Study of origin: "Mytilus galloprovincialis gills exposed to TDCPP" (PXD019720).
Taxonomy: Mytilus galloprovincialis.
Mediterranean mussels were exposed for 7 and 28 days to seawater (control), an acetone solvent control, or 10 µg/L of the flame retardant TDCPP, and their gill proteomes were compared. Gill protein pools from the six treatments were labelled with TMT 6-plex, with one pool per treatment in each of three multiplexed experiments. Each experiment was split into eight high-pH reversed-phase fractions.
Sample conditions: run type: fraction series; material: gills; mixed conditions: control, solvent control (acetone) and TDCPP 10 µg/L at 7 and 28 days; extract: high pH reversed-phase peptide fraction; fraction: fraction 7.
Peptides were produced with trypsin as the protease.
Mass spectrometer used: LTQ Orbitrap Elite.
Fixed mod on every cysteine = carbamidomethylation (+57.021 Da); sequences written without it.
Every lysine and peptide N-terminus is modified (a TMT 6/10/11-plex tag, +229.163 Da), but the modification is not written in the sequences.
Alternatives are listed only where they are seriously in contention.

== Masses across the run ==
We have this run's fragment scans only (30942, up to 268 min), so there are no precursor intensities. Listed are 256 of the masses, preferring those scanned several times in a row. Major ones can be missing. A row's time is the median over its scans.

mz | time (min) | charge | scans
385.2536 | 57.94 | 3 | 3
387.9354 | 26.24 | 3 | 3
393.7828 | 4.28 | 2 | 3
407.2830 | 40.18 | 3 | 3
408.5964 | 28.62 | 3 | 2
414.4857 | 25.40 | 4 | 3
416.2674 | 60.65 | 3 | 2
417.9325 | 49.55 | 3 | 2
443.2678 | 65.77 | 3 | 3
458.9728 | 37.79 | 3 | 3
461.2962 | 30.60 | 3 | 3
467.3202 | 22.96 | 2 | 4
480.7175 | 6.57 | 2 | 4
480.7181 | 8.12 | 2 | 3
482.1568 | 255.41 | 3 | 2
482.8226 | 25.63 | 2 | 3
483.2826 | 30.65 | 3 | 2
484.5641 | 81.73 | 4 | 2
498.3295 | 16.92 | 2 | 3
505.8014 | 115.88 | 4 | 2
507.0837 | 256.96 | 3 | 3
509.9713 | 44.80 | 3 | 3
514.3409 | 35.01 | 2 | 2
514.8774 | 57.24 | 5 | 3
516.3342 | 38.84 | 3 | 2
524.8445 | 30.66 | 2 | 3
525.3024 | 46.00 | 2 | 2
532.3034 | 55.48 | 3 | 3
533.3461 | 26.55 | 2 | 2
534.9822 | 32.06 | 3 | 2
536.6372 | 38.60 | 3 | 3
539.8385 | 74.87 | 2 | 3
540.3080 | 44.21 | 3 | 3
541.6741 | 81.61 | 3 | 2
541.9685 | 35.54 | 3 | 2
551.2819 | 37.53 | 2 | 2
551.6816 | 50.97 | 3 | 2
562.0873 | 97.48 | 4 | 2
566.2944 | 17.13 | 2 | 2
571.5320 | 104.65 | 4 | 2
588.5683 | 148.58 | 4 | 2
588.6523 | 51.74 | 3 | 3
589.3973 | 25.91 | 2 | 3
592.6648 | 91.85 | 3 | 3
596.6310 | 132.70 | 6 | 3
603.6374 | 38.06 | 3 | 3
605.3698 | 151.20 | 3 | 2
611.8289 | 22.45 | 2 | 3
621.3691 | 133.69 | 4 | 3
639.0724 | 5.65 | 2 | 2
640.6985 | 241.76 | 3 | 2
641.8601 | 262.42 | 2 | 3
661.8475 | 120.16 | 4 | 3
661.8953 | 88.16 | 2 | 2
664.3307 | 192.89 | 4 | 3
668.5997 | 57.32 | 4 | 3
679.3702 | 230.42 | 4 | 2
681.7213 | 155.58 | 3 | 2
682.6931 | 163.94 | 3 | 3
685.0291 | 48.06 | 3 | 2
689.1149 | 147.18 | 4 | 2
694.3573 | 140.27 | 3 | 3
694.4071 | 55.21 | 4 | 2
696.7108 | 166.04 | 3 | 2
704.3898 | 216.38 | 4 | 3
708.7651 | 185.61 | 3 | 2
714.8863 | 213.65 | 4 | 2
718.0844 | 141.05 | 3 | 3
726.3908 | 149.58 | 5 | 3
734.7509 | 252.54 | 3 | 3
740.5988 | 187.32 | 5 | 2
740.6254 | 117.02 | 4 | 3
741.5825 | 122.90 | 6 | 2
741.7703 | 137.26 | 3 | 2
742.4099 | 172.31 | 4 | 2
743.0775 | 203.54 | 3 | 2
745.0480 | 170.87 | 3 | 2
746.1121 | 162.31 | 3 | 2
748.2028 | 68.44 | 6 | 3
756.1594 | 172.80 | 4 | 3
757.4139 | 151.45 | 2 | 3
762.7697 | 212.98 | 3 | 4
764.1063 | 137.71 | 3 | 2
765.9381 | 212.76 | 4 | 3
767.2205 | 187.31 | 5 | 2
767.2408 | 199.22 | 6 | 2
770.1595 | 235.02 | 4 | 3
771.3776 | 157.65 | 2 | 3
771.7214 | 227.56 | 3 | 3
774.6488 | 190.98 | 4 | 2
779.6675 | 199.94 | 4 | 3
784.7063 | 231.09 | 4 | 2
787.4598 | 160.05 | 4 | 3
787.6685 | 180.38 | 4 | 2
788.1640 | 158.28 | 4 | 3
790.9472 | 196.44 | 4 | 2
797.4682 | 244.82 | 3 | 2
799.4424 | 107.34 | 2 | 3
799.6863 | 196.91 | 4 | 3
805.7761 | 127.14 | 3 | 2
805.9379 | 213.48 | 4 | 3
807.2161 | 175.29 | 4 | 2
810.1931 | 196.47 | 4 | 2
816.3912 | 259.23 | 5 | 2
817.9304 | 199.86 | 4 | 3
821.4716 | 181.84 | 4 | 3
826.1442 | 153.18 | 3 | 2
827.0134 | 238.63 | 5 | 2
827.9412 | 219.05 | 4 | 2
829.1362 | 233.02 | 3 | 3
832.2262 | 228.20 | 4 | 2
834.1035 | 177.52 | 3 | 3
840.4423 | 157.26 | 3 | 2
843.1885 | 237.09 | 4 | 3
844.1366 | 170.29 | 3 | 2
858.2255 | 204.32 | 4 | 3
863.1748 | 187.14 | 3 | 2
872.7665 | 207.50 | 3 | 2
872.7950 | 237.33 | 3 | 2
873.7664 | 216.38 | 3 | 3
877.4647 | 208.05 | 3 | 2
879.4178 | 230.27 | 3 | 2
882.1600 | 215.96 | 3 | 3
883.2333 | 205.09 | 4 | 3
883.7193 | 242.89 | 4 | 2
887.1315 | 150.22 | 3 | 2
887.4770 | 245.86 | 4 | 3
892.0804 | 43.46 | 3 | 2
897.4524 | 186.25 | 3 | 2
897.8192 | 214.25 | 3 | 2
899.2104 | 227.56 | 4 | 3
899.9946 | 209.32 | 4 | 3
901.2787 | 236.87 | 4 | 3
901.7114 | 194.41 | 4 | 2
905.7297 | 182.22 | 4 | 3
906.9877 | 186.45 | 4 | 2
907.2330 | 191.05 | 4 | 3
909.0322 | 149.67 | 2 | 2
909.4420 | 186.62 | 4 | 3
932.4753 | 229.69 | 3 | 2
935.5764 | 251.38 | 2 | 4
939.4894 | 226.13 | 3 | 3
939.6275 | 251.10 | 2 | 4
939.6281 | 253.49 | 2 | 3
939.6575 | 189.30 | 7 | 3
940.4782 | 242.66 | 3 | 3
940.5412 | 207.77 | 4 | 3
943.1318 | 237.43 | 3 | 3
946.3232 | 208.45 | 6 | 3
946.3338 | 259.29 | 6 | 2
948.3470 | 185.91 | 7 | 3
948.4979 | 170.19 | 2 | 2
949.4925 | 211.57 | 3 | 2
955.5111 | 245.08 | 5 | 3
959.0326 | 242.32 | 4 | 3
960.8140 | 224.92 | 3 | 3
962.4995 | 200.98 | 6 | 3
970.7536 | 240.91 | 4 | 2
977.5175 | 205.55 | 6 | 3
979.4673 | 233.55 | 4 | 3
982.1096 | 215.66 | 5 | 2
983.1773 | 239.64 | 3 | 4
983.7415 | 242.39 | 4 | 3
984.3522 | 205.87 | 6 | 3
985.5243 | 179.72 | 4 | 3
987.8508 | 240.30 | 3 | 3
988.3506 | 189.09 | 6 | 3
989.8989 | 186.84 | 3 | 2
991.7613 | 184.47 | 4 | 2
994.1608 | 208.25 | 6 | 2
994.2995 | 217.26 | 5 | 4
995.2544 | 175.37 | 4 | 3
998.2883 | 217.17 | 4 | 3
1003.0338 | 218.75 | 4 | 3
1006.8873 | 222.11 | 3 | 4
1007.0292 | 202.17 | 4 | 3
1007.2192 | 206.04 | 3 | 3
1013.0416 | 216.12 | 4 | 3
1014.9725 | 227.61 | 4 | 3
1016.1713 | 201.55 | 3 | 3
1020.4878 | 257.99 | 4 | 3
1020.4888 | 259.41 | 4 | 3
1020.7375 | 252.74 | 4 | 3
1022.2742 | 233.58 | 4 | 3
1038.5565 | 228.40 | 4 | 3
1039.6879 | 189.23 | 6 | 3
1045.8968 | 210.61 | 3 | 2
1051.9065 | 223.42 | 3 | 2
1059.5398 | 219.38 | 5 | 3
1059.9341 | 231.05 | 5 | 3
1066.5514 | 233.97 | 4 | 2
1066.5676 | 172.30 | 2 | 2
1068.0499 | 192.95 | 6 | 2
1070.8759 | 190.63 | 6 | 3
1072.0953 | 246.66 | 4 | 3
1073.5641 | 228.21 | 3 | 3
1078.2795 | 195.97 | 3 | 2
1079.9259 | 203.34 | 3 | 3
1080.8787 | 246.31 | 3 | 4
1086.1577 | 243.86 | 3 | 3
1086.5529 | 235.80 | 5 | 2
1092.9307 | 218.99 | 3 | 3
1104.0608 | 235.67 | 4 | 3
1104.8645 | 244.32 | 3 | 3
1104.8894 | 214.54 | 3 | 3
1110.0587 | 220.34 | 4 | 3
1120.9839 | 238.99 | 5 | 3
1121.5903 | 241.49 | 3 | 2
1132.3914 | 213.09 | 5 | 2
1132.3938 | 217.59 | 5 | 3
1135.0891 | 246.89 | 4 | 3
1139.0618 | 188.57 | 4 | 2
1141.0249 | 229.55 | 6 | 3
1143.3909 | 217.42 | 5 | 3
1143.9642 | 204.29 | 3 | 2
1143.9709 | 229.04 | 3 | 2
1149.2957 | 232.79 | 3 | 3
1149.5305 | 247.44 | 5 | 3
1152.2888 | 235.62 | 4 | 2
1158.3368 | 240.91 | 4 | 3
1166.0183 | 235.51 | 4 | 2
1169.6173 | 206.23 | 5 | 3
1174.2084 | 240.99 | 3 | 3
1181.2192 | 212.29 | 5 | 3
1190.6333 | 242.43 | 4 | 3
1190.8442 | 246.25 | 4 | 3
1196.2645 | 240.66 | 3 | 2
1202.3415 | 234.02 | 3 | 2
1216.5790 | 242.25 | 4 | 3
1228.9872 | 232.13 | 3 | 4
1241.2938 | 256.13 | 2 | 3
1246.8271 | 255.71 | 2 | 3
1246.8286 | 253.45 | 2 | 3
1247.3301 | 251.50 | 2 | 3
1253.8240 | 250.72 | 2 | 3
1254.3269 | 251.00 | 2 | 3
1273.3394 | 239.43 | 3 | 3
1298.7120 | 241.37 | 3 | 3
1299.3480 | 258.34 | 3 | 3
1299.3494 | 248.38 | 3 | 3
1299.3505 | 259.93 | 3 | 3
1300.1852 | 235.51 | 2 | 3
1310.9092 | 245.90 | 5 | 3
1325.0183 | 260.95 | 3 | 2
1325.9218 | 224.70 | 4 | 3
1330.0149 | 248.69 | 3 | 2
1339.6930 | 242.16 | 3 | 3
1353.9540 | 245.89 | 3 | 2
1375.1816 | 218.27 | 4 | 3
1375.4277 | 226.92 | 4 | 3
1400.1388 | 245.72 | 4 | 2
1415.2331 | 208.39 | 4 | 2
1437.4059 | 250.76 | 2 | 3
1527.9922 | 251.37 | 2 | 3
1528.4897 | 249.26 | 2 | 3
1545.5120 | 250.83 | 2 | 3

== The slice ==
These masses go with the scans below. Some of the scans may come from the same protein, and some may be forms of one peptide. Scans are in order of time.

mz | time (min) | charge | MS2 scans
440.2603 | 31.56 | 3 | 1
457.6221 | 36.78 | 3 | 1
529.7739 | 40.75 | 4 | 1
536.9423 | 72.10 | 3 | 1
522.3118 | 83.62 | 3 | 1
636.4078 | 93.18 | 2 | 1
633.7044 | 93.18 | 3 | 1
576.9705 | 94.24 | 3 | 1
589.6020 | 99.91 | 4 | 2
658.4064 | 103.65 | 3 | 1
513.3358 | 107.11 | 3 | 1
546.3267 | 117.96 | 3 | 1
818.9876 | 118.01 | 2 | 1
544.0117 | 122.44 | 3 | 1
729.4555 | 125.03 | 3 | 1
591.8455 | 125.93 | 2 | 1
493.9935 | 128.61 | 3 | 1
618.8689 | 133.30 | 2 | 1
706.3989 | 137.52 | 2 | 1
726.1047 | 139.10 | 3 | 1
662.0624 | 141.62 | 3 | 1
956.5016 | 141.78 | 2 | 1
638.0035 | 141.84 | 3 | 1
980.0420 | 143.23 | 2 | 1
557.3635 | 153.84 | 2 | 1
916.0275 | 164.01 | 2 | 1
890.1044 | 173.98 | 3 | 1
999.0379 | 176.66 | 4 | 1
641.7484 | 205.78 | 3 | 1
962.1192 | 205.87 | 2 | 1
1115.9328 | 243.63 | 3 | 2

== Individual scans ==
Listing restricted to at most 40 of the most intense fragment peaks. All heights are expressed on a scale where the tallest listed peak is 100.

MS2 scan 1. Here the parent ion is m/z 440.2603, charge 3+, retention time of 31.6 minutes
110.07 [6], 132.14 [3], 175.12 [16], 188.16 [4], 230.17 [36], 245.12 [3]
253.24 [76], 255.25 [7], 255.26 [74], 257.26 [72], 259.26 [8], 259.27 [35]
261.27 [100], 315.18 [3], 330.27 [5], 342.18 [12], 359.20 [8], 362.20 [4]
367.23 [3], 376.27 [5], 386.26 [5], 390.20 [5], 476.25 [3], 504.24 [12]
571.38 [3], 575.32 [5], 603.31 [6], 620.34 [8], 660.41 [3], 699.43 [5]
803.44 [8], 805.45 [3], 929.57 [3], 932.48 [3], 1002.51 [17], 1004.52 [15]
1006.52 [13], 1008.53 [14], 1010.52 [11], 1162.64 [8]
What it could be:
* CNVKPSR (90%)
Source protein: Large ribosomal subunit protein uL13 (MGAL_10B071448, A0A8B6G7J5)
Peak identities: {"y1": 175.12, "whole tag": 230.17, "y2-NH3": 245.12, "y3-NH3": 342.18, "y3": 359.20, "a1": 362.20, "b1": 390.20, "a2": 476.25, "b2": 504.24, "a3": 575.32, "b3": 603.31, "y4-NH3": 699.43, "y6": 929.57}

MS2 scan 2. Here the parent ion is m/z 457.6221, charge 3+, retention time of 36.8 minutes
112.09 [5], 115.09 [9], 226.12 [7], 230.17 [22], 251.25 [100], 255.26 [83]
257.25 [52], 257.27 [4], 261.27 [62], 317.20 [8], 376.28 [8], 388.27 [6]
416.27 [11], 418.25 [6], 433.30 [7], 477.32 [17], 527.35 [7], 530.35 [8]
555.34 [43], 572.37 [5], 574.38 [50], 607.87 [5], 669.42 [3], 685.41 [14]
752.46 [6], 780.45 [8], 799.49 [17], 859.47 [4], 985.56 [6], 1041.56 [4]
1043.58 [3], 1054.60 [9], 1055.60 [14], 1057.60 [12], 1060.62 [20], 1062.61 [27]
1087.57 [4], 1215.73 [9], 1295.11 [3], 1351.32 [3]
What it could be:
* SVRPQPTK (99%)
Source protein: Sperm-associated antigen 8 (MGAL_10B089814, A0A8B6HUQ2)
Peak identities: {"imm. R-NH3": 112.09, "whole tag": 230.17, "b1": 317.20, "y1": 376.28, "a2": 388.27, "b2": 416.27, "y2": 477.32, "b3-NH3": 555.34, "b3": 572.37, "y3": 574.38, "b4": 669.42, "y4-NH3": 685.41, "b5-NH3": 780.45, "y5": 799.49}

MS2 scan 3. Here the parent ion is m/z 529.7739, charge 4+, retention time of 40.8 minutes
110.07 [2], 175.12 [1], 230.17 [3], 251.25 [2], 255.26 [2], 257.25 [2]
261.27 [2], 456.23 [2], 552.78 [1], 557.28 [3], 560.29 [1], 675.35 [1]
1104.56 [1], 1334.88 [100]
What it could be:
* YRQPNSEPGTSITSHGR (90%)
Source protein: Transglutaminase 1 (MGAL_10B017019, A0A8B6CK43)
Peak identities: {"imm. H": 110.07, "y1": 175.12, "whole tag": 230.17, "y4": 456.23, "b7++": 552.78, "y5": 557.28, "b7": 1104.56}

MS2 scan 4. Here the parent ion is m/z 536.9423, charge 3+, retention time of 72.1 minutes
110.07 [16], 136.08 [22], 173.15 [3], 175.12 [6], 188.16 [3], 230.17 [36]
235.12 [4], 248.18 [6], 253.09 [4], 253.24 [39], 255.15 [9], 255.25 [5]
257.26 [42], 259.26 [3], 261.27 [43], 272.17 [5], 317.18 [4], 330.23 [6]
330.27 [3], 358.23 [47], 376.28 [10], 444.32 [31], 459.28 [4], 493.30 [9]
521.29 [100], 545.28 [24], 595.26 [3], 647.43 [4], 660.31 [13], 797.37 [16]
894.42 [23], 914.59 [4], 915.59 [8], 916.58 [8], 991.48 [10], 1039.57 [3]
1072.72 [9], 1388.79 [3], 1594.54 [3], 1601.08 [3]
What it could be:
* QYPPPHDSWPR (99%)
Source protein: DUF5580 domain-containing protein (MGAL_10B053419, A0A8B6D7Z3)
Peak identities: {"imm. H": 110.07, "imm. Y": 136.08, "y1": 175.12, "whole tag": 230.17, "PH internal": 235.12, "HD internal": 253.09, "y2-NH3": 255.15, "y2": 272.17, "a1": 330.23, "b1": 358.23, "a2": 493.30, "b2": 521.29, "y4": 545.28, "y5": 660.31, "y6": 797.37, "y7": 894.42, "y8": 991.48}

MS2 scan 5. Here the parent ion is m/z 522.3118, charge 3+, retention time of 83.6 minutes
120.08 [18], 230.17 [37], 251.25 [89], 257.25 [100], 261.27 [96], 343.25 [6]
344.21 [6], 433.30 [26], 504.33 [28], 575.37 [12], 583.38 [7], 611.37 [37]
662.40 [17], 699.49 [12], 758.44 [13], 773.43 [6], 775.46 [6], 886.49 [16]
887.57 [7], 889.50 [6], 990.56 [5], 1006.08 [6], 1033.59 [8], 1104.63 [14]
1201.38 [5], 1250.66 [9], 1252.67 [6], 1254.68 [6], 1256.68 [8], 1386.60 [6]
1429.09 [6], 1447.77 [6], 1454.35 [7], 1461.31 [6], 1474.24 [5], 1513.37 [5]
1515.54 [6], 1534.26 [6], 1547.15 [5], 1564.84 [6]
What it could be:
* LREFQSAAGK (99%)
Source protein: Sterol carrier protein 2 (MGAL_10B089767, A0A8B6FV39)
Peak identities: {"imm. F": 120.08, "whole tag": 230.17, "b1": 343.25, "y2": 433.30, "y3": 504.33, "y4": 575.37, "b3-NH3": 611.37, "y5": 662.40, "b4-NH3": 758.44, "y6-NH3": 773.43, "b4": 775.46, "b5-NH3": 886.49, "b6": 990.56}

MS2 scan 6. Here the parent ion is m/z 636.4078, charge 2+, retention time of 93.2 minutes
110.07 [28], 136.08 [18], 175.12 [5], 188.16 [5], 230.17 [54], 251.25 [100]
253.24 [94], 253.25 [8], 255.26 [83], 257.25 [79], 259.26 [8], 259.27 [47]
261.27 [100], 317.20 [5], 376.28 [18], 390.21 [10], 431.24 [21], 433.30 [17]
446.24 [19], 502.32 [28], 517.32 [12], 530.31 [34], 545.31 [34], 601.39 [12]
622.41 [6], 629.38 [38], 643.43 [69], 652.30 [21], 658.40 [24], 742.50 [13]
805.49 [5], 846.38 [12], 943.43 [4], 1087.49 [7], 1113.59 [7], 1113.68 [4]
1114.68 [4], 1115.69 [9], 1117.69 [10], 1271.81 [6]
What it could be:
* SNVVPIGK (99%)
Source protein: EDR1/CTR1/ARMC3-like peptidase-like domain-containing protein (MGAL_10B053277, A0A8B6FWK6)
Peak identities: {"whole tag": 230.17, "b1": 317.20, "y1": 376.28, "b2": 431.24, "y2": 433.30, "a3": 502.32, "b3": 530.31, "a4": 601.39, "b4": 629.38, "y4": 643.43, "y5": 742.50, "prec": 1271.81}

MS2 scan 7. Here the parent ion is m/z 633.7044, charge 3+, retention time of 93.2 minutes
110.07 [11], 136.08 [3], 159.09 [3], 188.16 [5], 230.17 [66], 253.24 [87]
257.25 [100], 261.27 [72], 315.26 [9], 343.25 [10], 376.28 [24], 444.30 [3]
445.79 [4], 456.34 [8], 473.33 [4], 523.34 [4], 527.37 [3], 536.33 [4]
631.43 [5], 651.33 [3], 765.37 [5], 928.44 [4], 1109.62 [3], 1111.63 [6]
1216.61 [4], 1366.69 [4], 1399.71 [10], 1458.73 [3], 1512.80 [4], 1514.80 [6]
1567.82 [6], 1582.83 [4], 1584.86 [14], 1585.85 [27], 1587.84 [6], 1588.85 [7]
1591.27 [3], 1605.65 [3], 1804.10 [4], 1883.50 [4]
What it could be:
* ILASKYNCDK (90%)
Source protein: Ubiquitin-ribosomal protein eL40 fusion protein (MGAL_10B043381, A0A8B6FTK5)
Peak identities: {"imm. Y": 136.08, "whole tag": 230.17, "a1": 315.26, "b1": 343.25, "y1": 376.28, "b2": 456.34, "b3": 527.37, "y3": 651.33, "y4": 765.37, "y5": 928.44}

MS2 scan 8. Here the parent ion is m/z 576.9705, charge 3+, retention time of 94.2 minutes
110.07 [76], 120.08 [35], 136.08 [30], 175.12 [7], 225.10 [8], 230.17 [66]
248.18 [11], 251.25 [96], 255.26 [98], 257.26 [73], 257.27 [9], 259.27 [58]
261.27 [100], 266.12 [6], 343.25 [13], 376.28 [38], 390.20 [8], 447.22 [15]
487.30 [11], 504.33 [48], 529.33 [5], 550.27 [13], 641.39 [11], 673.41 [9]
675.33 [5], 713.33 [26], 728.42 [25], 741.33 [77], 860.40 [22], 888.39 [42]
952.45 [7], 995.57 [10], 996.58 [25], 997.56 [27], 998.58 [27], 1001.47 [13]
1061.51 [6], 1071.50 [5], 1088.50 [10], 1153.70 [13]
What it could be:
* CGMYFISHQK (99%)
Source protein: Transglutaminase-like domain-containing protein (MGAL_10B086807, A0A8B6H439)
Peak identities: {"imm. H": 110.07, "imm. F": 120.08, "imm. Y": 136.08, "whole tag": 230.17, "y1": 376.28, "b1": 390.20, "b2": 447.22, "y2-NH3": 487.30, "y2": 504.33, "a3": 550.27, "y3": 641.39, "a4": 713.33, "y4": 728.42, "b4": 741.33, "a5": 860.40, "b5": 888.39, "b6": 1001.47}

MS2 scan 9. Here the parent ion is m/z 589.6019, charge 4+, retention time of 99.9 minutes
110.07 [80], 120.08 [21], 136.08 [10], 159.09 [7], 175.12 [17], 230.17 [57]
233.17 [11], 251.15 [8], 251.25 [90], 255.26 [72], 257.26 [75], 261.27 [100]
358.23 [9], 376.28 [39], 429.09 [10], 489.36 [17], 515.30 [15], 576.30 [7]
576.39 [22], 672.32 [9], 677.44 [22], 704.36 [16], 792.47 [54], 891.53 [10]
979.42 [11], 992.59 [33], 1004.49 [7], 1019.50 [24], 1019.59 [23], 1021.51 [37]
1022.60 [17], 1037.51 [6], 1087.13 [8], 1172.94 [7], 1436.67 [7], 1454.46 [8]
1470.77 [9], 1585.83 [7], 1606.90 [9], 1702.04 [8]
What it could be:
* ESKNPVHLTVDTSLK (99%)
Source protein: Deubiquitinating enzyme eIF3f (MGAL_10B045916, A0A8B6BFM6)
Peak identities: {"imm. H": 110.07, "whole tag": 230.17, "y1": 376.28, "y2": 489.36, "y3": 576.39, "y4": 677.44, "y5": 792.47, "y6": 891.53, "y7": 992.59}

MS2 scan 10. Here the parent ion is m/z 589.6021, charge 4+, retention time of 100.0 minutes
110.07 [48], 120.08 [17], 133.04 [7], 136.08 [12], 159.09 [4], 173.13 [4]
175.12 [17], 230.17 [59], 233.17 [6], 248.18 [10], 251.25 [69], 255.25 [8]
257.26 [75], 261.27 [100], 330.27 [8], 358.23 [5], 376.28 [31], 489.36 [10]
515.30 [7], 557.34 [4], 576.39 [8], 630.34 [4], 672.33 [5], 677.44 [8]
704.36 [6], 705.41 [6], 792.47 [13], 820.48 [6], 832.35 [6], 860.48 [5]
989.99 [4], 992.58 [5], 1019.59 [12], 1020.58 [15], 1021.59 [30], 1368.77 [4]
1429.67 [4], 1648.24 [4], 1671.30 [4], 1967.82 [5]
The same precursor as scan 9 and at about the same time. Recurring here: scan 9's y1, y2, y3, y4, y5 and y7.
What it could be:
* ESKNPVHLTVDTSLK (99%)
Source protein: Deubiquitinating enzyme eIF3f (MGAL_10B045916, A0A8B6BFM6)
Peak identities: {"imm. H": 110.07, "whole tag": 230.17, "y1": 376.28, "y2": 489.36, "b6++": 557.34, "y3": 576.39, "y4": 677.44, "y5": 792.47, "y7": 992.58}

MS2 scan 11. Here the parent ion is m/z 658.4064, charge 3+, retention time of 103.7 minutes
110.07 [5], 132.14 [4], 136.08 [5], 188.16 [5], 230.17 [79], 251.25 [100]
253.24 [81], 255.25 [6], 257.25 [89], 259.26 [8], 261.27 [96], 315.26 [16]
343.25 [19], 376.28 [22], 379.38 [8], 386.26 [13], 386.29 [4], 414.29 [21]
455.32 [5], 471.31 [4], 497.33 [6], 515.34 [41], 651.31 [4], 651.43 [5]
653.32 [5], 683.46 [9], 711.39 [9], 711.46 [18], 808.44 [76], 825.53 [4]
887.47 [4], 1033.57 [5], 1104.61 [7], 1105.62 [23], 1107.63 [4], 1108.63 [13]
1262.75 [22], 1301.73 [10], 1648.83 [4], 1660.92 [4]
What it could be:
* LATPVPKPGYDK (99%)
Source protein: non-specific protein-tyrosine kinase (MGAL_10B005120, A0A8B6CWM8)
Peak identities: {"imm. Y": 136.08, "whole tag": 230.17, "a1": 315.26, "b1": 343.25, "y1": 376.28, "a2": 386.29, "b2": 414.29, "b3-H2O": 497.33, "b3": 515.34, "PVPK internal": 651.43, "a5": 683.46, "y4": 711.39, "b5": 711.46, "y5": 808.44, "y7": 1262.75}

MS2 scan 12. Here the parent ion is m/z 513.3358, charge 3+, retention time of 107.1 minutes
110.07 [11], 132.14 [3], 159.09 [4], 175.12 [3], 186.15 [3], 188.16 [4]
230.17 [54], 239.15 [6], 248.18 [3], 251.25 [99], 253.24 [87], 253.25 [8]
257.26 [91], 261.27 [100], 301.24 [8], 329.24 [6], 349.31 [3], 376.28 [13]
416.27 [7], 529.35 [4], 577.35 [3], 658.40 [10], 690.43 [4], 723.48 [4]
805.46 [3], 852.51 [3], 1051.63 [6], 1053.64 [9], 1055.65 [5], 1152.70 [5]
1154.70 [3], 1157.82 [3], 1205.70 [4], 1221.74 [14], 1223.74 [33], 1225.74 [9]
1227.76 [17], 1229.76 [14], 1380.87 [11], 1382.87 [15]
What it could be:
* VSLEFKK (90%)
Source protein: Transglutaminase-like domain-containing protein (MGAL_10B086807, A0A8B6H439)
Peak identities: {"whole tag": 230.17, "a1": 301.24, "b1": 329.24, "y1": 376.28, "b2": 416.27, "b3": 529.35, "b4": 658.40, "b5": 805.46}

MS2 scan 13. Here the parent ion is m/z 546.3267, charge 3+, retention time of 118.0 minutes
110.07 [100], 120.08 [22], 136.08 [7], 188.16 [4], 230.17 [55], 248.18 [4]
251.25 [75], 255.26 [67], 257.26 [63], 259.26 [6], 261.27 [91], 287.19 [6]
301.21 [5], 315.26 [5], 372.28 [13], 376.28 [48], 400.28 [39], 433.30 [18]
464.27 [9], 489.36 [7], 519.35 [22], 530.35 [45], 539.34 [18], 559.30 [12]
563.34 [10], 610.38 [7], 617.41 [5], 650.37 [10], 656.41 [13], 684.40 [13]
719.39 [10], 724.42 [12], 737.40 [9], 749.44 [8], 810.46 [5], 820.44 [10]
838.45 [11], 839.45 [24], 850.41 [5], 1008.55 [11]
What it could be:
* AYVSSTIGVPGK (99%)
Source protein: Deubiquitinating enzyme eIF3f (MGAL_10B045916, A0A8B6BFM6)
Peak identities: {"imm. Y": 136.08, "whole tag": 230.17, "b1": 301.21, "y1": 376.28, "y2": 433.30, "b2": 464.27, "y3": 530.35, "b3": 563.34, "b4": 650.37, "b5-H2O": 719.39, "b5": 737.40, "a6": 810.46, "b6-H2O": 820.44, "b6": 838.45, "b8": 1008.55}
Probably co-isolated: GLFHLDNAYK (3+), giving b2 400.28, y2 539.34, y3 610.38, b4 684.40, y4 724.42, y5 839.45

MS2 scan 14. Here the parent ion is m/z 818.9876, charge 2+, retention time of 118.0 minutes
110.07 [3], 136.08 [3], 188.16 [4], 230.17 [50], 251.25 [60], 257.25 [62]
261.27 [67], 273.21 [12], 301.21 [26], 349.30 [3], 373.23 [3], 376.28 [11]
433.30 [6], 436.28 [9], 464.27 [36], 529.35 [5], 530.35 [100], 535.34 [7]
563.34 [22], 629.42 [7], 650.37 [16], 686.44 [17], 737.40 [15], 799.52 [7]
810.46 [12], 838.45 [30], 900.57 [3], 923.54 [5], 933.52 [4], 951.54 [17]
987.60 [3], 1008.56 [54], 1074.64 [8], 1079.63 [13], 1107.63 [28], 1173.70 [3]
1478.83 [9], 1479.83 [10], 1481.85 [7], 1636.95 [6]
Same neutral mass as scan 13, at another charge and at about the same time. Recurring here: scan 13's b3, b4, b5, b6, b8, y1, y2 and y3.
What it could be:
* AYVSSTIGVPGK (99%)
Source protein: Deubiquitinating enzyme eIF3f (MGAL_10B045916, A0A8B6BFM6)
Peak identities: {"imm. Y": 136.08, "whole tag": 230.17, "a1": 273.21, "b1": 301.21, "y1": 376.28, "y2": 433.30, "a2": 436.28, "b2": 464.27, "y3": 530.35, "a3": 535.34, "b3": 563.34, "y4": 629.42, "b4": 650.37, "y5": 686.44, "b5": 737.40, "y6": 799.52, "a6": 810.46, "b6": 838.45, "y7": 900.57, "a7": 923.54, "b7-H2O": 933.52, "b7": 951.54, "y8": 987.60, "b8": 1008.56, "y9": 1074.64, "a9": 1079.63, "b9": 1107.63, "y10": 1173.70}

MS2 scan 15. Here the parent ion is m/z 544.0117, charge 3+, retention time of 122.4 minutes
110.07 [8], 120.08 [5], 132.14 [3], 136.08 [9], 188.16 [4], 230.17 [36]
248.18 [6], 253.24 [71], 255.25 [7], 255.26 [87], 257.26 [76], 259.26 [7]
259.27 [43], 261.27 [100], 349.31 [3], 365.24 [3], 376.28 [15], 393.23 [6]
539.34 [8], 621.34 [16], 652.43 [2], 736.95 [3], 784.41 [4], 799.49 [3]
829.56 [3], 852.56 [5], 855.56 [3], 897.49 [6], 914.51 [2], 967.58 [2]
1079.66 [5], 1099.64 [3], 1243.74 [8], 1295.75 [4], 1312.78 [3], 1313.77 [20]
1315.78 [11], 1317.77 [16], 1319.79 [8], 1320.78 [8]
What it could be:
* YLDYLKK (90%)
Source protein: Large ribosomal subunit protein uL13 (MGAL_10B071448, A0A8B6G7J5)
Peak identities: {"imm. Y": 136.08, "whole tag": 230.17, "a1": 365.24, "y1": 376.28, "b1": 393.23, "b3": 621.34, "b4": 784.41, "b5": 897.49}

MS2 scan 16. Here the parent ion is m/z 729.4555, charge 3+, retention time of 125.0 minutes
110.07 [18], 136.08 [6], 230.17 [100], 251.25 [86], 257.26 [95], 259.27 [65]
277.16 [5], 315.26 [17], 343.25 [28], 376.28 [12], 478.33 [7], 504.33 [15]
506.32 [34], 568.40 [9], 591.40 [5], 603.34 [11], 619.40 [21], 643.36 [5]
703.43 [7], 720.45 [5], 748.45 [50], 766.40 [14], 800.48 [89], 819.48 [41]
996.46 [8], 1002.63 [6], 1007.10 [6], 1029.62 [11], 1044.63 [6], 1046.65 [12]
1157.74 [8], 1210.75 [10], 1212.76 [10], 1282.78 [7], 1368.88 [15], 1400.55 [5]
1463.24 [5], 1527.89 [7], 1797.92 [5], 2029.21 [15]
What it could be:
* LYIEAPLKPAQQK (99%)
Source protein: SHSP domain-containing protein (MGAL_10B075222, A0A8B6DTY9)
Peak identities: {"imm. Y": 136.08, "whole tag": 230.17, "YI internal": 277.16, "a1": 315.26, "b1": 343.25, "y1": 376.28, "a2": 478.33, "y2": 504.33, "b2": 506.32, "PLK internal": 568.40, "a3": 591.40, "b3": 619.40, "y4": 703.43, "a4": 720.45, "b4": 748.45, "y5": 800.48, "b5": 819.48, "b7": 1029.62, "y6": 1157.74}

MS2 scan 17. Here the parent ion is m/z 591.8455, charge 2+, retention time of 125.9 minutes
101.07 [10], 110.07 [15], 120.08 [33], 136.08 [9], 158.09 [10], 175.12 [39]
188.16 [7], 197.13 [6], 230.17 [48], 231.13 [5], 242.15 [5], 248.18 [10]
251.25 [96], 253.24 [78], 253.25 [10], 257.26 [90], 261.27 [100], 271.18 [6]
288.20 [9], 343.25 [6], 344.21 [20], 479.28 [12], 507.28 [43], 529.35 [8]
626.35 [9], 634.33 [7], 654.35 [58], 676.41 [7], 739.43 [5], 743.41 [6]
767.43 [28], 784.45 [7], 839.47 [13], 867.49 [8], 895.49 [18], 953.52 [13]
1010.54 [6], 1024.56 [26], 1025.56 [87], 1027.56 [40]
What it could be:
* NYFLQIR (99%)
Source protein: Actin related protein 2/3 complex, subunit 3 (MGAL_10B004490, A0A8B6CW29)
Peak identities: {"imm. Q": 101.07, "imm. F": 120.08, "imm. Y": 136.08, "y1-NH3": 158.09, "y1": 175.12, "whole tag": 230.17, "y2-NH3": 271.18, "y2": 288.20, "b1": 344.21, "a2": 479.28, "b2": 507.28, "y4": 529.35, "a3": 626.35, "b3": 654.35, "y5": 676.41, "a4": 739.43, "b4": 767.43, "a5": 867.49, "b5": 895.49}

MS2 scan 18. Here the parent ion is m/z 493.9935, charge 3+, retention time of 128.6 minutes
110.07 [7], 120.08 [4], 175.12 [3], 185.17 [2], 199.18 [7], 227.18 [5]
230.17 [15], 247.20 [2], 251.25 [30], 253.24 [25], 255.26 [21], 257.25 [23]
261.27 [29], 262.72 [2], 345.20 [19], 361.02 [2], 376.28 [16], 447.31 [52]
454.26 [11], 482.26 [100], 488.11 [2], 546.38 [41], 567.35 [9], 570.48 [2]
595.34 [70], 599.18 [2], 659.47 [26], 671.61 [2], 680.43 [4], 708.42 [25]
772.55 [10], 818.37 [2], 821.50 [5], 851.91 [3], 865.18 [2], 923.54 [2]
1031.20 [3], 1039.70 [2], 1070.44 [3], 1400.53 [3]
What it could be:
* DHLILLVAK (99%)
Source protein: non-specific protein-tyrosine kinase (MGAL_10B005120, A0A8B6CWM8)
Peak identities: {"imm. H": 110.07, "LI-CO internal": 199.18, "LI internal": 227.18, "whole tag": 230.17, "b1": 345.20, "y1": 376.28, "y2": 447.31, "a2": 454.26, "b2": 482.26, "y3": 546.38, "a3": 567.35, "b3": 595.34, "y4": 659.47, "a4": 680.43, "b4": 708.42, "y5": 772.55, "b5": 821.50}

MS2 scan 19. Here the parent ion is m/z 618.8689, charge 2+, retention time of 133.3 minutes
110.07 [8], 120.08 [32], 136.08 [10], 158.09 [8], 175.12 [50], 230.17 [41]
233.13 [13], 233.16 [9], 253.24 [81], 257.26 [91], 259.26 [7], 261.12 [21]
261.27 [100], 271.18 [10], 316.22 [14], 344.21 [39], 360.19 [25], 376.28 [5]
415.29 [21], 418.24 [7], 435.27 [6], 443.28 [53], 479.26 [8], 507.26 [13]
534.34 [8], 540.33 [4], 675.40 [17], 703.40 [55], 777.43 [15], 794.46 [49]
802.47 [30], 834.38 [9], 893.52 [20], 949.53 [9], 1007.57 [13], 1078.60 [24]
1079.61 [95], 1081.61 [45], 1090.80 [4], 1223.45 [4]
What it could be:
* NVPYVFIR (99%)
Source protein: Hexosyltransferase (MGAL_10B061145, A0A8B6H139)
Peak identities: {"imm. F": 120.08, "imm. Y": 136.08, "y1-NH3": 158.09, "y1": 175.12, "whole tag": 230.17, "PY-CO internal": 233.13, "PY internal": 261.12, "y2-NH3": 271.18, "a1": 316.22, "b1": 344.21, "VPY internal": 360.19, "a2": 415.29, "y3-NH3": 418.24, "y3": 435.27, "b2": 443.28, "PYVF internal": 507.26, "y4": 534.34, "b3": 540.33, "a4": 675.40, "b4": 703.40, "y6-NH3": 777.43, "y6": 794.46, "b5": 802.47, "y7": 893.52, "b6": 949.53}

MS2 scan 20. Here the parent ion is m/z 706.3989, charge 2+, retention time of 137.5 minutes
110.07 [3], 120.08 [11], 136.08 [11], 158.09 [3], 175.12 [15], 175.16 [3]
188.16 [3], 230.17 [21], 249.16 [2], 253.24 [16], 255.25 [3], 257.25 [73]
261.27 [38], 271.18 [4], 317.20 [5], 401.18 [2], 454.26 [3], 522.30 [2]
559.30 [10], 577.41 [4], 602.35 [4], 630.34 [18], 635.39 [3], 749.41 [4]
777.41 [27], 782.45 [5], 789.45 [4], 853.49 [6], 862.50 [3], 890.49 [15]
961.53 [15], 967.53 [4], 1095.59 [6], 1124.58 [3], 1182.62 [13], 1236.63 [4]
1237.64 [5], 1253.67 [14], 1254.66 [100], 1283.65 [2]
What it could be:
* SQNAFLAYIR (99%)
Source protein: C-type lectin domain family 10 member A (MGAL_10B023822, A0A8B6F8K4)
Peak identities: {"imm. F": 120.08, "imm. Y": 136.08, "y1-NH3": 158.09, "y1": 175.12, "whole tag": 230.17, "y2-NH3": 271.18, "b1": 317.20, "y4": 522.30, "b3": 559.30, "a4": 602.35, "b4": 630.34, "y5": 635.39, "b5": 777.41, "y6": 782.45, "y7": 853.49, "a6": 862.50, "b6": 890.49, "b7": 961.53, "y8": 967.53, "y9": 1095.59, "b8": 1124.58}

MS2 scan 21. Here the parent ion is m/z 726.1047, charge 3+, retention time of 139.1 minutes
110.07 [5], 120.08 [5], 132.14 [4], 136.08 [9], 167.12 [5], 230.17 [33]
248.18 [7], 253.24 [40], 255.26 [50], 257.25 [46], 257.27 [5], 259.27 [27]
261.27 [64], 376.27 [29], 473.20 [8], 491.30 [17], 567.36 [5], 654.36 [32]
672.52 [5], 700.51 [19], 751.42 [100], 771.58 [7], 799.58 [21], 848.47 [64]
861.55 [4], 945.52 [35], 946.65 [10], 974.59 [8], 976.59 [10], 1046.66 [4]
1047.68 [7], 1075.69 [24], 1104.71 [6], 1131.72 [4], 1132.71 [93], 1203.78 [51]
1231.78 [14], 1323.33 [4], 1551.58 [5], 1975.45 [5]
What it could be:
* LKVFEGVPPPYDK (99%)
Source protein: Large ribosomal subunit protein uL13 (MGAL_10B071448, A0A8B6G7J5)
Peak identities: {"imm. F": 120.08, "imm. Y": 136.08, "whole tag": 230.17, "y1": 376.27, "PPYD internal": 473.20, "y2": 491.30, "y3": 654.36, "a2": 672.52, "b2": 700.51, "y4": 751.42, "a3": 771.58, "b3": 799.58, "y5": 848.47, "y6": 945.52, "b4": 946.65, "b5": 1075.69, "a6": 1104.71, "b6": 1132.71, "a7": 1203.78, "b7": 1231.78}

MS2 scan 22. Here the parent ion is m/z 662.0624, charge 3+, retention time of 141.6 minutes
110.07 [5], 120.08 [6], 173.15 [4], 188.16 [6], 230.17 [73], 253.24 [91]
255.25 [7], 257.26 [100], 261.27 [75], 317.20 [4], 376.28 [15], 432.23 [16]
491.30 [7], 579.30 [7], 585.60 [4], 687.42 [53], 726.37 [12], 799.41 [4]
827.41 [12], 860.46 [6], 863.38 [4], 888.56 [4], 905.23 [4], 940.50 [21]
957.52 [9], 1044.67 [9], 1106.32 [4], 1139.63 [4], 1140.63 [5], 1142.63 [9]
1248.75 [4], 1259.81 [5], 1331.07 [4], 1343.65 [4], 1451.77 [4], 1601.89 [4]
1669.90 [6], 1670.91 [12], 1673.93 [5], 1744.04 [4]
What it could be:
* SDFFTLKPVDK (99%)
Source protein: SHSP domain-containing protein (MGAL_10B075222, A0A8B6DTY9)
Peak identities: {"imm. F": 120.08, "whole tag": 230.17, "b1": 317.20, "y1": 376.28, "b2": 432.23, "y2": 491.30, "b3": 579.30, "y4": 687.42, "b4": 726.37, "a5": 799.41, "b5": 827.41, "b6": 940.50, "y5": 1044.67}

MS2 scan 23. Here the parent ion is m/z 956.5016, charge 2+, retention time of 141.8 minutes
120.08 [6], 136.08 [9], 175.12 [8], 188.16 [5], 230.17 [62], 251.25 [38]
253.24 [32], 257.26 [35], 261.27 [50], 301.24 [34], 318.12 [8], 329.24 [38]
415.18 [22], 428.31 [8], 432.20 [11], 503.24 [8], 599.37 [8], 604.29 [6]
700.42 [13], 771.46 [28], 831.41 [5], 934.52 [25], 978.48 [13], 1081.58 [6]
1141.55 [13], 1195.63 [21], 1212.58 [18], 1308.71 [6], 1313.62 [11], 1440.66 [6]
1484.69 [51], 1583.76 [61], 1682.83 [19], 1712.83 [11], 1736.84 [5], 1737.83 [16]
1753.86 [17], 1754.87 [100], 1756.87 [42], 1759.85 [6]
What it could be:
* VVGNTAYFNITAPCR (99%)
Source protein: Transglutaminase-like domain-containing protein (MGAL_10B086807, A0A8B6H439)
Peak identities: {"imm. F": 120.08, "imm. Y": 136.08, "y1": 175.12, "whole tag": 230.17, "a1": 301.24, "y2-NH3": 318.12, "b1": 329.24, "y3-NH3": 415.18, "b2": 428.31, "y3": 432.20, "y4": 503.24, "b4": 599.37, "y5": 604.29, "b5": 700.42, "b6": 771.46, "y7": 831.41, "b7": 934.52, "y8": 978.48, "b8": 1081.58, "y9": 1141.55, "b9": 1195.63, "y10": 1212.58, "b10": 1308.71, "y11": 1313.62, "y13": 1484.69, "y14": 1583.76}

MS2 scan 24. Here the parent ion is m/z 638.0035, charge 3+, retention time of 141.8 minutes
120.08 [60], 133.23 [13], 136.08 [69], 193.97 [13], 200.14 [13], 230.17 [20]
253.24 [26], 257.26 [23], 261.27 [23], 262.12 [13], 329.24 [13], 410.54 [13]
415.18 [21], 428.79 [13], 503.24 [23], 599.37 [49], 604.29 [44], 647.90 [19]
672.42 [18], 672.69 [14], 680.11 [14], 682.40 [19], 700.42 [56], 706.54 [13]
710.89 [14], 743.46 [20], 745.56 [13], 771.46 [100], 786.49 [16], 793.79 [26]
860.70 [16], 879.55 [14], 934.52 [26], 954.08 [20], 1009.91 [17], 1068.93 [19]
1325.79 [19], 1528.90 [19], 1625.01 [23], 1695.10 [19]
Same neutral mass as scan 23, at another charge and at about the same time. Recurring here: scan 23's b1, b4, b5, b6, b7, y4 and y5.
What it could be:
* VVGNTAYFNITAPCR (99%)
Source protein: Transglutaminase-like domain-containing protein (MGAL_10B086807, A0A8B6H439)
Peak identities: {"imm. F": 120.08, "imm. Y": 136.08, "whole tag": 230.17, "FN internal": 262.12, "b1": 329.24, "y3-NH3": 415.18, "y4": 503.24, "b4": 599.37, "y5": 604.29, "a5": 672.42, "b5-H2O": 682.40, "b5": 700.42, "a6": 743.46, "b6": 771.46, "b7": 934.52}

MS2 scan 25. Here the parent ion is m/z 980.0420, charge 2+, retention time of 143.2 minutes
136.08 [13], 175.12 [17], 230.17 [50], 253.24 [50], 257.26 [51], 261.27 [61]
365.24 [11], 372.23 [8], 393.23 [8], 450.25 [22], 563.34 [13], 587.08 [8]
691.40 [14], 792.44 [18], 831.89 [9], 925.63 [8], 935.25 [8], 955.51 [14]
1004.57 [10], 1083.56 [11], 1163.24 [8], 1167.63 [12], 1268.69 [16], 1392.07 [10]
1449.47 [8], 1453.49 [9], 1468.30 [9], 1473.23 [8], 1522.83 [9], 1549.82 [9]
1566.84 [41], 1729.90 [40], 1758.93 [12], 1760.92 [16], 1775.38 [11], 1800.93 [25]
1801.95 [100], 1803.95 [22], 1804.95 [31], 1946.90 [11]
What it could be:
* YGLQTYQTTATILTR (99%)
Source protein: Transglutaminase-like domain-containing protein (MGAL_10B086807, A0A8B6H439)
Peak identities: {"imm. Y": 136.08, "y1": 175.12, "whole tag": 230.17, "a1": 365.24, "y3-NH3": 372.23, "b1": 393.23, "b2": 450.25, "b3": 563.34, "b4": 691.40, "b5": 792.44, "b6": 955.51, "y9": 1004.57, "b7": 1083.56, "y10": 1167.63, "y11": 1268.69, "y14-NH3": 1549.82, "y14": 1566.84}

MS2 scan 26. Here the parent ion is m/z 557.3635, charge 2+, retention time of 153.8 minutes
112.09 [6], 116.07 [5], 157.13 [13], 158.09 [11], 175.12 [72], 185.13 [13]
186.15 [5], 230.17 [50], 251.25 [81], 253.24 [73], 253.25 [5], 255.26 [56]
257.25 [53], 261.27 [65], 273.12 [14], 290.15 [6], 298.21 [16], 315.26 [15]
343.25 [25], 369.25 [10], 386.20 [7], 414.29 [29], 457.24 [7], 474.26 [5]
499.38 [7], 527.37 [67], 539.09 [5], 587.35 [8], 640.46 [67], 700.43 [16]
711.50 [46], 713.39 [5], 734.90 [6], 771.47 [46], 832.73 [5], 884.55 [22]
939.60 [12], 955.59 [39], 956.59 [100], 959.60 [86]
What it could be:
* LALLALDR (99%)
Source protein: EDR1/CTR1/ARMC3-like peptidase-like domain-containing protein (MGAL_10B053277, A0A8B6FWK6)
Peak identities: {"imm. R-NH3": 112.09, "y1-NH3": 158.09, "y1": 175.12, "whole tag": 230.17, "y2-NH3": 273.12, "y2": 290.15, "ALL internal": 298.21, "a1": 315.26, "b1": 343.25, "ALLA internal": 369.25, "y3-NH3": 386.20, "b2": 414.29, "y4-NH3": 457.24, "y4": 474.26, "a3": 499.38, "b3": 527.37, "y5": 587.35, "b4": 640.46, "y6": 700.43, "b5": 711.50, "y7": 771.47, "b7": 939.60}

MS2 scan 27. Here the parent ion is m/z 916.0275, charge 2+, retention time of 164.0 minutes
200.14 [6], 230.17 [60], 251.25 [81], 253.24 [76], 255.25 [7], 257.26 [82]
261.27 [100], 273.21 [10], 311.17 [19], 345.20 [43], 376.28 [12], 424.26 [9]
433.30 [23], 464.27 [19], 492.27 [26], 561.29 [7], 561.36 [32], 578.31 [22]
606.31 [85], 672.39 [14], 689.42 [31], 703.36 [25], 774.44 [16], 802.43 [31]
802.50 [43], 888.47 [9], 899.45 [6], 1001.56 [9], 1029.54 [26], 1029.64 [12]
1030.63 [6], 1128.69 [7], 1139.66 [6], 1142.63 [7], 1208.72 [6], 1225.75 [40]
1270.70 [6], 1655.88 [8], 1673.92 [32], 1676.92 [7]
What it could be:
* DFNPVNILQQGK (99%)
Source protein: Transglutaminase-like domain-containing protein (MGAL_10B086807, A0A8B6H439)
Peak identities: {"whole tag": 230.17, "NPV internal": 311.17, "b1": 345.20, "y1": 376.28, "PVNI internal": 424.26, "y2": 433.30, "a2": 464.27, "b2": 492.27, "y3": 561.36, "a3": 578.31, "b3": 606.31, "y4-NH3": 672.39, "y4": 689.42, "b4": 703.36, "a5": 774.44, "b5": 802.43, "y5": 802.50, "b6-NH3": 899.45, "y8": 1128.69, "b8": 1142.63, "y9-NH3": 1208.72, "y9": 1225.75, "b9": 1270.70}

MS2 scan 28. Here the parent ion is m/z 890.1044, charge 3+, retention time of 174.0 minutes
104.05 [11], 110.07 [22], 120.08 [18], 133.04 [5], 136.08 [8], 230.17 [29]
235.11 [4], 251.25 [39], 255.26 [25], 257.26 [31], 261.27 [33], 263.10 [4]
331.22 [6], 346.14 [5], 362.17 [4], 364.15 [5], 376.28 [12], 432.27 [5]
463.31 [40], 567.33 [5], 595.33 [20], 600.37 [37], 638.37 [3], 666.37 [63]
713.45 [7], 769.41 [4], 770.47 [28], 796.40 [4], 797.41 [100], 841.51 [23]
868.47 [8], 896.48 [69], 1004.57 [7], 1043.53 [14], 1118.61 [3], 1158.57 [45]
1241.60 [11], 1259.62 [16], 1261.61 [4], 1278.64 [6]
What it could be:
* TTYAMVFDTMCNYAGLHSK (99%)
Source protein: Transglutaminase-like domain-containing protein (MGAL_10B086807, A0A8B6H439)
Peak identities: {"imm. M": 104.05, "imm. H": 110.07, "imm. F": 120.08, "imm. C(cam)": 133.04, "imm. Y": 136.08, "whole tag": 230.17, "YA internal": 235.11, "FD internal": 263.10, "b1": 331.22, "FDT-H2O internal": 346.14, "VFD internal": 362.17, "FDT internal": 364.15, "y1": 376.28, "b2": 432.27, "y2": 463.31, "a3": 567.33, "b3": 595.33, "y3": 600.37, "a4": 638.37, "b4": 666.37, "y4": 713.45, "a5": 769.41, "y5": 770.47, "b5": 797.41, "y6": 841.51, "b6": 896.48, "y7": 1004.57, "b7": 1043.53, "y8": 1118.61, "b8": 1158.57, "b9-H2O": 1241.60, "b9": 1259.62, "y9-NH3": 1261.61, "y9": 1278.64}

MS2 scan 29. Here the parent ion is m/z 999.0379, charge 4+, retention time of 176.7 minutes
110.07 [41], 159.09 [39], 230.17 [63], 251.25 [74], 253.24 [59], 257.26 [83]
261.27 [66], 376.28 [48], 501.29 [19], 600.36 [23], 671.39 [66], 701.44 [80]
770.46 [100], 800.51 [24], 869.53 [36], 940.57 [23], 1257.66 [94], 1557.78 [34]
What it could be:
* AEAVAVVADSDWNHLQSSTPGVWEGKVPLDK (90%)
Source protein: Transglutaminase-like domain-containing protein (MGAL_10B086807, A0A8B6H439)
Peak identities: {"imm. H": 110.07, "imm. W": 159.09, "whole tag": 230.17, "y1": 376.28, "b3": 501.29, "b4": 600.36, "b5": 671.39, "y4": 701.44, "b6": 770.46, "y5": 800.51, "b7": 869.53, "b8": 940.57, "b11": 1257.66, "b13": 1557.78}

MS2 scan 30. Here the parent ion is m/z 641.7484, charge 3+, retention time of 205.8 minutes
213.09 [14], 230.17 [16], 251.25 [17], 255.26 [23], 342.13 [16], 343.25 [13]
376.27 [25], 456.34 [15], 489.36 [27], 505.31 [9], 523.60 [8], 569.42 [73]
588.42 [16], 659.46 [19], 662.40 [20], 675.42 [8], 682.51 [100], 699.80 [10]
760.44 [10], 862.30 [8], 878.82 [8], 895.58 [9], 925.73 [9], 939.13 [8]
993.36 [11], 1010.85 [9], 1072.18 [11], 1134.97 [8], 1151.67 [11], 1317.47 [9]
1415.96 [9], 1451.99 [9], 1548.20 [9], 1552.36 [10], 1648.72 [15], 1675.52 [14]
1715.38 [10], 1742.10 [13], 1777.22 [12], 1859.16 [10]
What it could be:
* IIIIPDEAGLAVLK (99%)
Source protein: Uncharacterized protein (MGAL_10B048713, A0A8B6BMQ0)
Peak identities: {"PD internal": 213.09, "whole tag": 230.17, "PDE internal": 342.13, "b1": 343.25, "y1": 376.27, "b2": 456.34, "y2": 489.36, "b3": 569.42, "y3": 588.42, "y4": 659.46, "b4": 682.51, "b9": 1151.67}

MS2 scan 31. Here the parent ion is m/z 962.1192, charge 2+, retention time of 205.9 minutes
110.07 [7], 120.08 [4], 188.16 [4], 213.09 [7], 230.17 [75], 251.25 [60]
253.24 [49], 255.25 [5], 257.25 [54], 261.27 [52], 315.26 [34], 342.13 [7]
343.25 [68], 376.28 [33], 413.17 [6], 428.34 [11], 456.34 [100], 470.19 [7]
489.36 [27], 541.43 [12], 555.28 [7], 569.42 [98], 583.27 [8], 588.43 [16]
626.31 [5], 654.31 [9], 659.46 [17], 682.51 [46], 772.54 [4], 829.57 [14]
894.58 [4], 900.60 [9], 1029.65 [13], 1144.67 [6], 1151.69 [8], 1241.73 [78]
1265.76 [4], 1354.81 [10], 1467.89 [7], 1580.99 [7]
The same neutral mass as scan 30, in a different charge state and at about the same time. Shared peaks include scan 30's b2, b3, b4, b9, y1, y2, y3 and y4.
What it could be:
* IIIIPDEAGLAVLK (99%)
Source protein: Uncharacterized protein (MGAL_10B048713, A0A8B6BMQ0)
Peak identities: {"PD internal": 213.09, "whole tag": 230.17, "a1": 315.26, "PDE internal": 342.13, "b1": 343.25, "y1": 376.28, "PDEA internal": 413.17, "a2": 428.34, "b2": 456.34, "PDEAG internal": 470.19, "y2": 489.36, "a3": 541.43, "b3": 569.42, "PDEAGL internal": 583.27, "y3": 588.43, "y4": 659.46, "b4": 682.51, "y5": 772.54, "y6": 829.57, "b6": 894.58, "y7": 900.60, "y8": 1029.65, "y9": 1144.67, "b9": 1151.69, "y10": 1241.73, "y11": 1354.81, "y12": 1467.89, "y13": 1580.99}

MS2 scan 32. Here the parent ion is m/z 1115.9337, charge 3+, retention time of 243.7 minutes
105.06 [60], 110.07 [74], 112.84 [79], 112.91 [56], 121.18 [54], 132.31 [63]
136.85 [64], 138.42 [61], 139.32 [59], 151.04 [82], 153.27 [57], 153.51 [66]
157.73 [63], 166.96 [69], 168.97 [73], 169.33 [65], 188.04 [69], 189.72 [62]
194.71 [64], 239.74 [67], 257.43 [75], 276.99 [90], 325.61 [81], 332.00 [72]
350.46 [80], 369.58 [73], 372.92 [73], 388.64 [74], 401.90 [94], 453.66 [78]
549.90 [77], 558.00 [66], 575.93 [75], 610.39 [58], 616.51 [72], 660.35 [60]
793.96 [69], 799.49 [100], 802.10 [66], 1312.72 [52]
What it could be: no confident match

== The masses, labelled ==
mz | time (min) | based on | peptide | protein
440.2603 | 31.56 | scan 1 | CNVKPSR | Large ribosomal subunit protein uL13 (A0A8B6G7J5)
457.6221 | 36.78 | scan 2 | SVRPQPTK | Sperm-associated antigen 8 (A0A8B6HUQ2)
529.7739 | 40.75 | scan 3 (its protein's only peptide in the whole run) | YRQPNSEPGTSITSHGR | Transglutaminase 1 (A0A8B6CK43) (rests on one peptide)
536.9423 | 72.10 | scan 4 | QYPPPHDSWPR | DUF5580 domain-containing protein (A0A8B6D7Z3)
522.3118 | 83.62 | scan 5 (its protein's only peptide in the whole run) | LREFQSAAGK | Sterol carrier protein 2 (A0A8B6FV39) (rests on one peptide)
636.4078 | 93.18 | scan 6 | SNVVPIGK | EDR1/CTR1/ARMC3-like peptidase-like domain-containing protein (A0A8B6FWK6)
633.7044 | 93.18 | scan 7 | ILASKYNCDK | Ubiquitin-ribosomal protein eL40 fusion protein (A0A8B6FTK5)
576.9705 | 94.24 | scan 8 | CGMYFISHQK | Transglutaminase-like domain-containing protein (A0A8B6H439)
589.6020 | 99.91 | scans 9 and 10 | ESKNPVHLTVDTSLK | Deubiquitinating enzyme eIF3f (A0A8B6BFM6)
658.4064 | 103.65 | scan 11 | LATPVPKPGYDK | non-specific protein-tyrosine kinase (A0A8B6CWM8)
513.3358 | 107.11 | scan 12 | VSLEFKK | Transglutaminase-like domain-containing protein (A0A8B6H439)
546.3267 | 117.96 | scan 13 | AYVSSTIGVPGK | Deubiquitinating enzyme eIF3f (A0A8B6BFM6)
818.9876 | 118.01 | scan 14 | AYVSSTIGVPGK | Deubiquitinating enzyme eIF3f (A0A8B6BFM6)
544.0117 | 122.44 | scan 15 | YLDYLKK | Large ribosomal subunit protein uL13 (A0A8B6G7J5)
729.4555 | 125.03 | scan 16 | LYIEAPLKPAQQK | SHSP domain-containing protein (A0A8B6DTY9)
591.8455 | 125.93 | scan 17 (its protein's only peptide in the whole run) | NYFLQIR | Actin related protein 2/3 complex, subunit 3 (A0A8B6CW29) (rests on one peptide)
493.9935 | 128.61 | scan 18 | DHLILLVAK | non-specific protein-tyrosine kinase (A0A8B6CWM8)
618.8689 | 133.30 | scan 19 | NVPYVFIR | Hexosyltransferase (A0A8B6H139)
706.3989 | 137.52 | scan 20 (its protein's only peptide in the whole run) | SQNAFLAYIR | C-type lectin domain family 10 member A (A0A8B6F8K4) (rests on one peptide)
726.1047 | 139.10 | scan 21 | LKVFEGVPPPYDK | Large ribosomal subunit protein uL13 (A0A8B6G7J5)
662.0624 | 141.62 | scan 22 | SDFFTLKPVDK | SHSP domain-containing protein (A0A8B6DTY9)
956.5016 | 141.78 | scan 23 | VVGNTAYFNITAPCR | Transglutaminase-like domain-containing protein (A0A8B6H439)
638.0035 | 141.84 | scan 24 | VVGNTAYFNITAPCR | Transglutaminase-like domain-containing protein (A0A8B6H439)
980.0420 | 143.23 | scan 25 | YGLQTYQTTATILTR | Transglutaminase-like domain-containing protein (A0A8B6H439)
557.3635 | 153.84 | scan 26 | LALLALDR | EDR1/CTR1/ARMC3-like peptidase-like domain-containing protein (A0A8B6FWK6)
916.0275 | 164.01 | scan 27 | DFNPVNILQQGK | Transglutaminase-like domain-containing protein (A0A8B6H439)
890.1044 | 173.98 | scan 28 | TTYAMVFDTMCNYAGLHSK | Transglutaminase-like domain-containing protein (A0A8B6H439)
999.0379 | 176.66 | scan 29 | AEAVAVVADSDWNHLQSSTPGVWEGKVPLDK | Transglutaminase-like domain-containing protein (A0A8B6H439)
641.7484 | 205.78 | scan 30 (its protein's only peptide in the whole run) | IIIIPDEAGLAVLK | Uncharacterized protein (A0A8B6BMQ0) (rests on one peptide)
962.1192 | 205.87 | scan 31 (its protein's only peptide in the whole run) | IIIIPDEAGLAVLK | Uncharacterized protein (A0A8B6BMQ0) (rests on one peptide)
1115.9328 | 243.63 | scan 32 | unlabelled | -

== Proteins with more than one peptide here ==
- Scans 1, 15 and 21: 3 peptides of Large ribosomal subunit protein uL13 (MGAL_10B071448, A0A8B6G7J5). These scans cover residues 55-61, 63-69 and 103-115 of its 203 residues.
- Scans 6 and 26: 2 peptides of EDR1/CTR1/ARMC3-like peptidase-like domain-containing protein (MGAL_10B053277, A0A8B6FWK6). These scans cover residues 196-203 and 798-805 of its 887 residues.
- Scans 8, 12, 23, 24, 25, 27, 28 and 29: 7 peptides of Transglutaminase-like domain-containing protein (MGAL_10B086807, A0A8B6H439). These scans cover residues 6-17, 246-255, 395-401, 725-743, 984-998, 1036-1050 and 1247-1277 of its 1306 residues.
- Scans 9, 10, 13 and 14: 2 peptides of Deubiquitinating enzyme eIF3f (MGAL_10B045916, A0A8B6BFM6). These scans cover residues 108-122 and 130-141 of its 225 residues.
- Scans 11 and 18: 2 peptides of non-specific protein-tyrosine kinase (MGAL_10B005120, A0A8B6CWM8). These scans cover residues 87-95 and 188-199 of its 565 residues.
- Scans 16 and 22: 2 peptides of SHSP domain-containing protein (MGAL_10B075222, A0A8B6DTY9). These scans cover residues 50-60 and 286-298 of its 337 residues.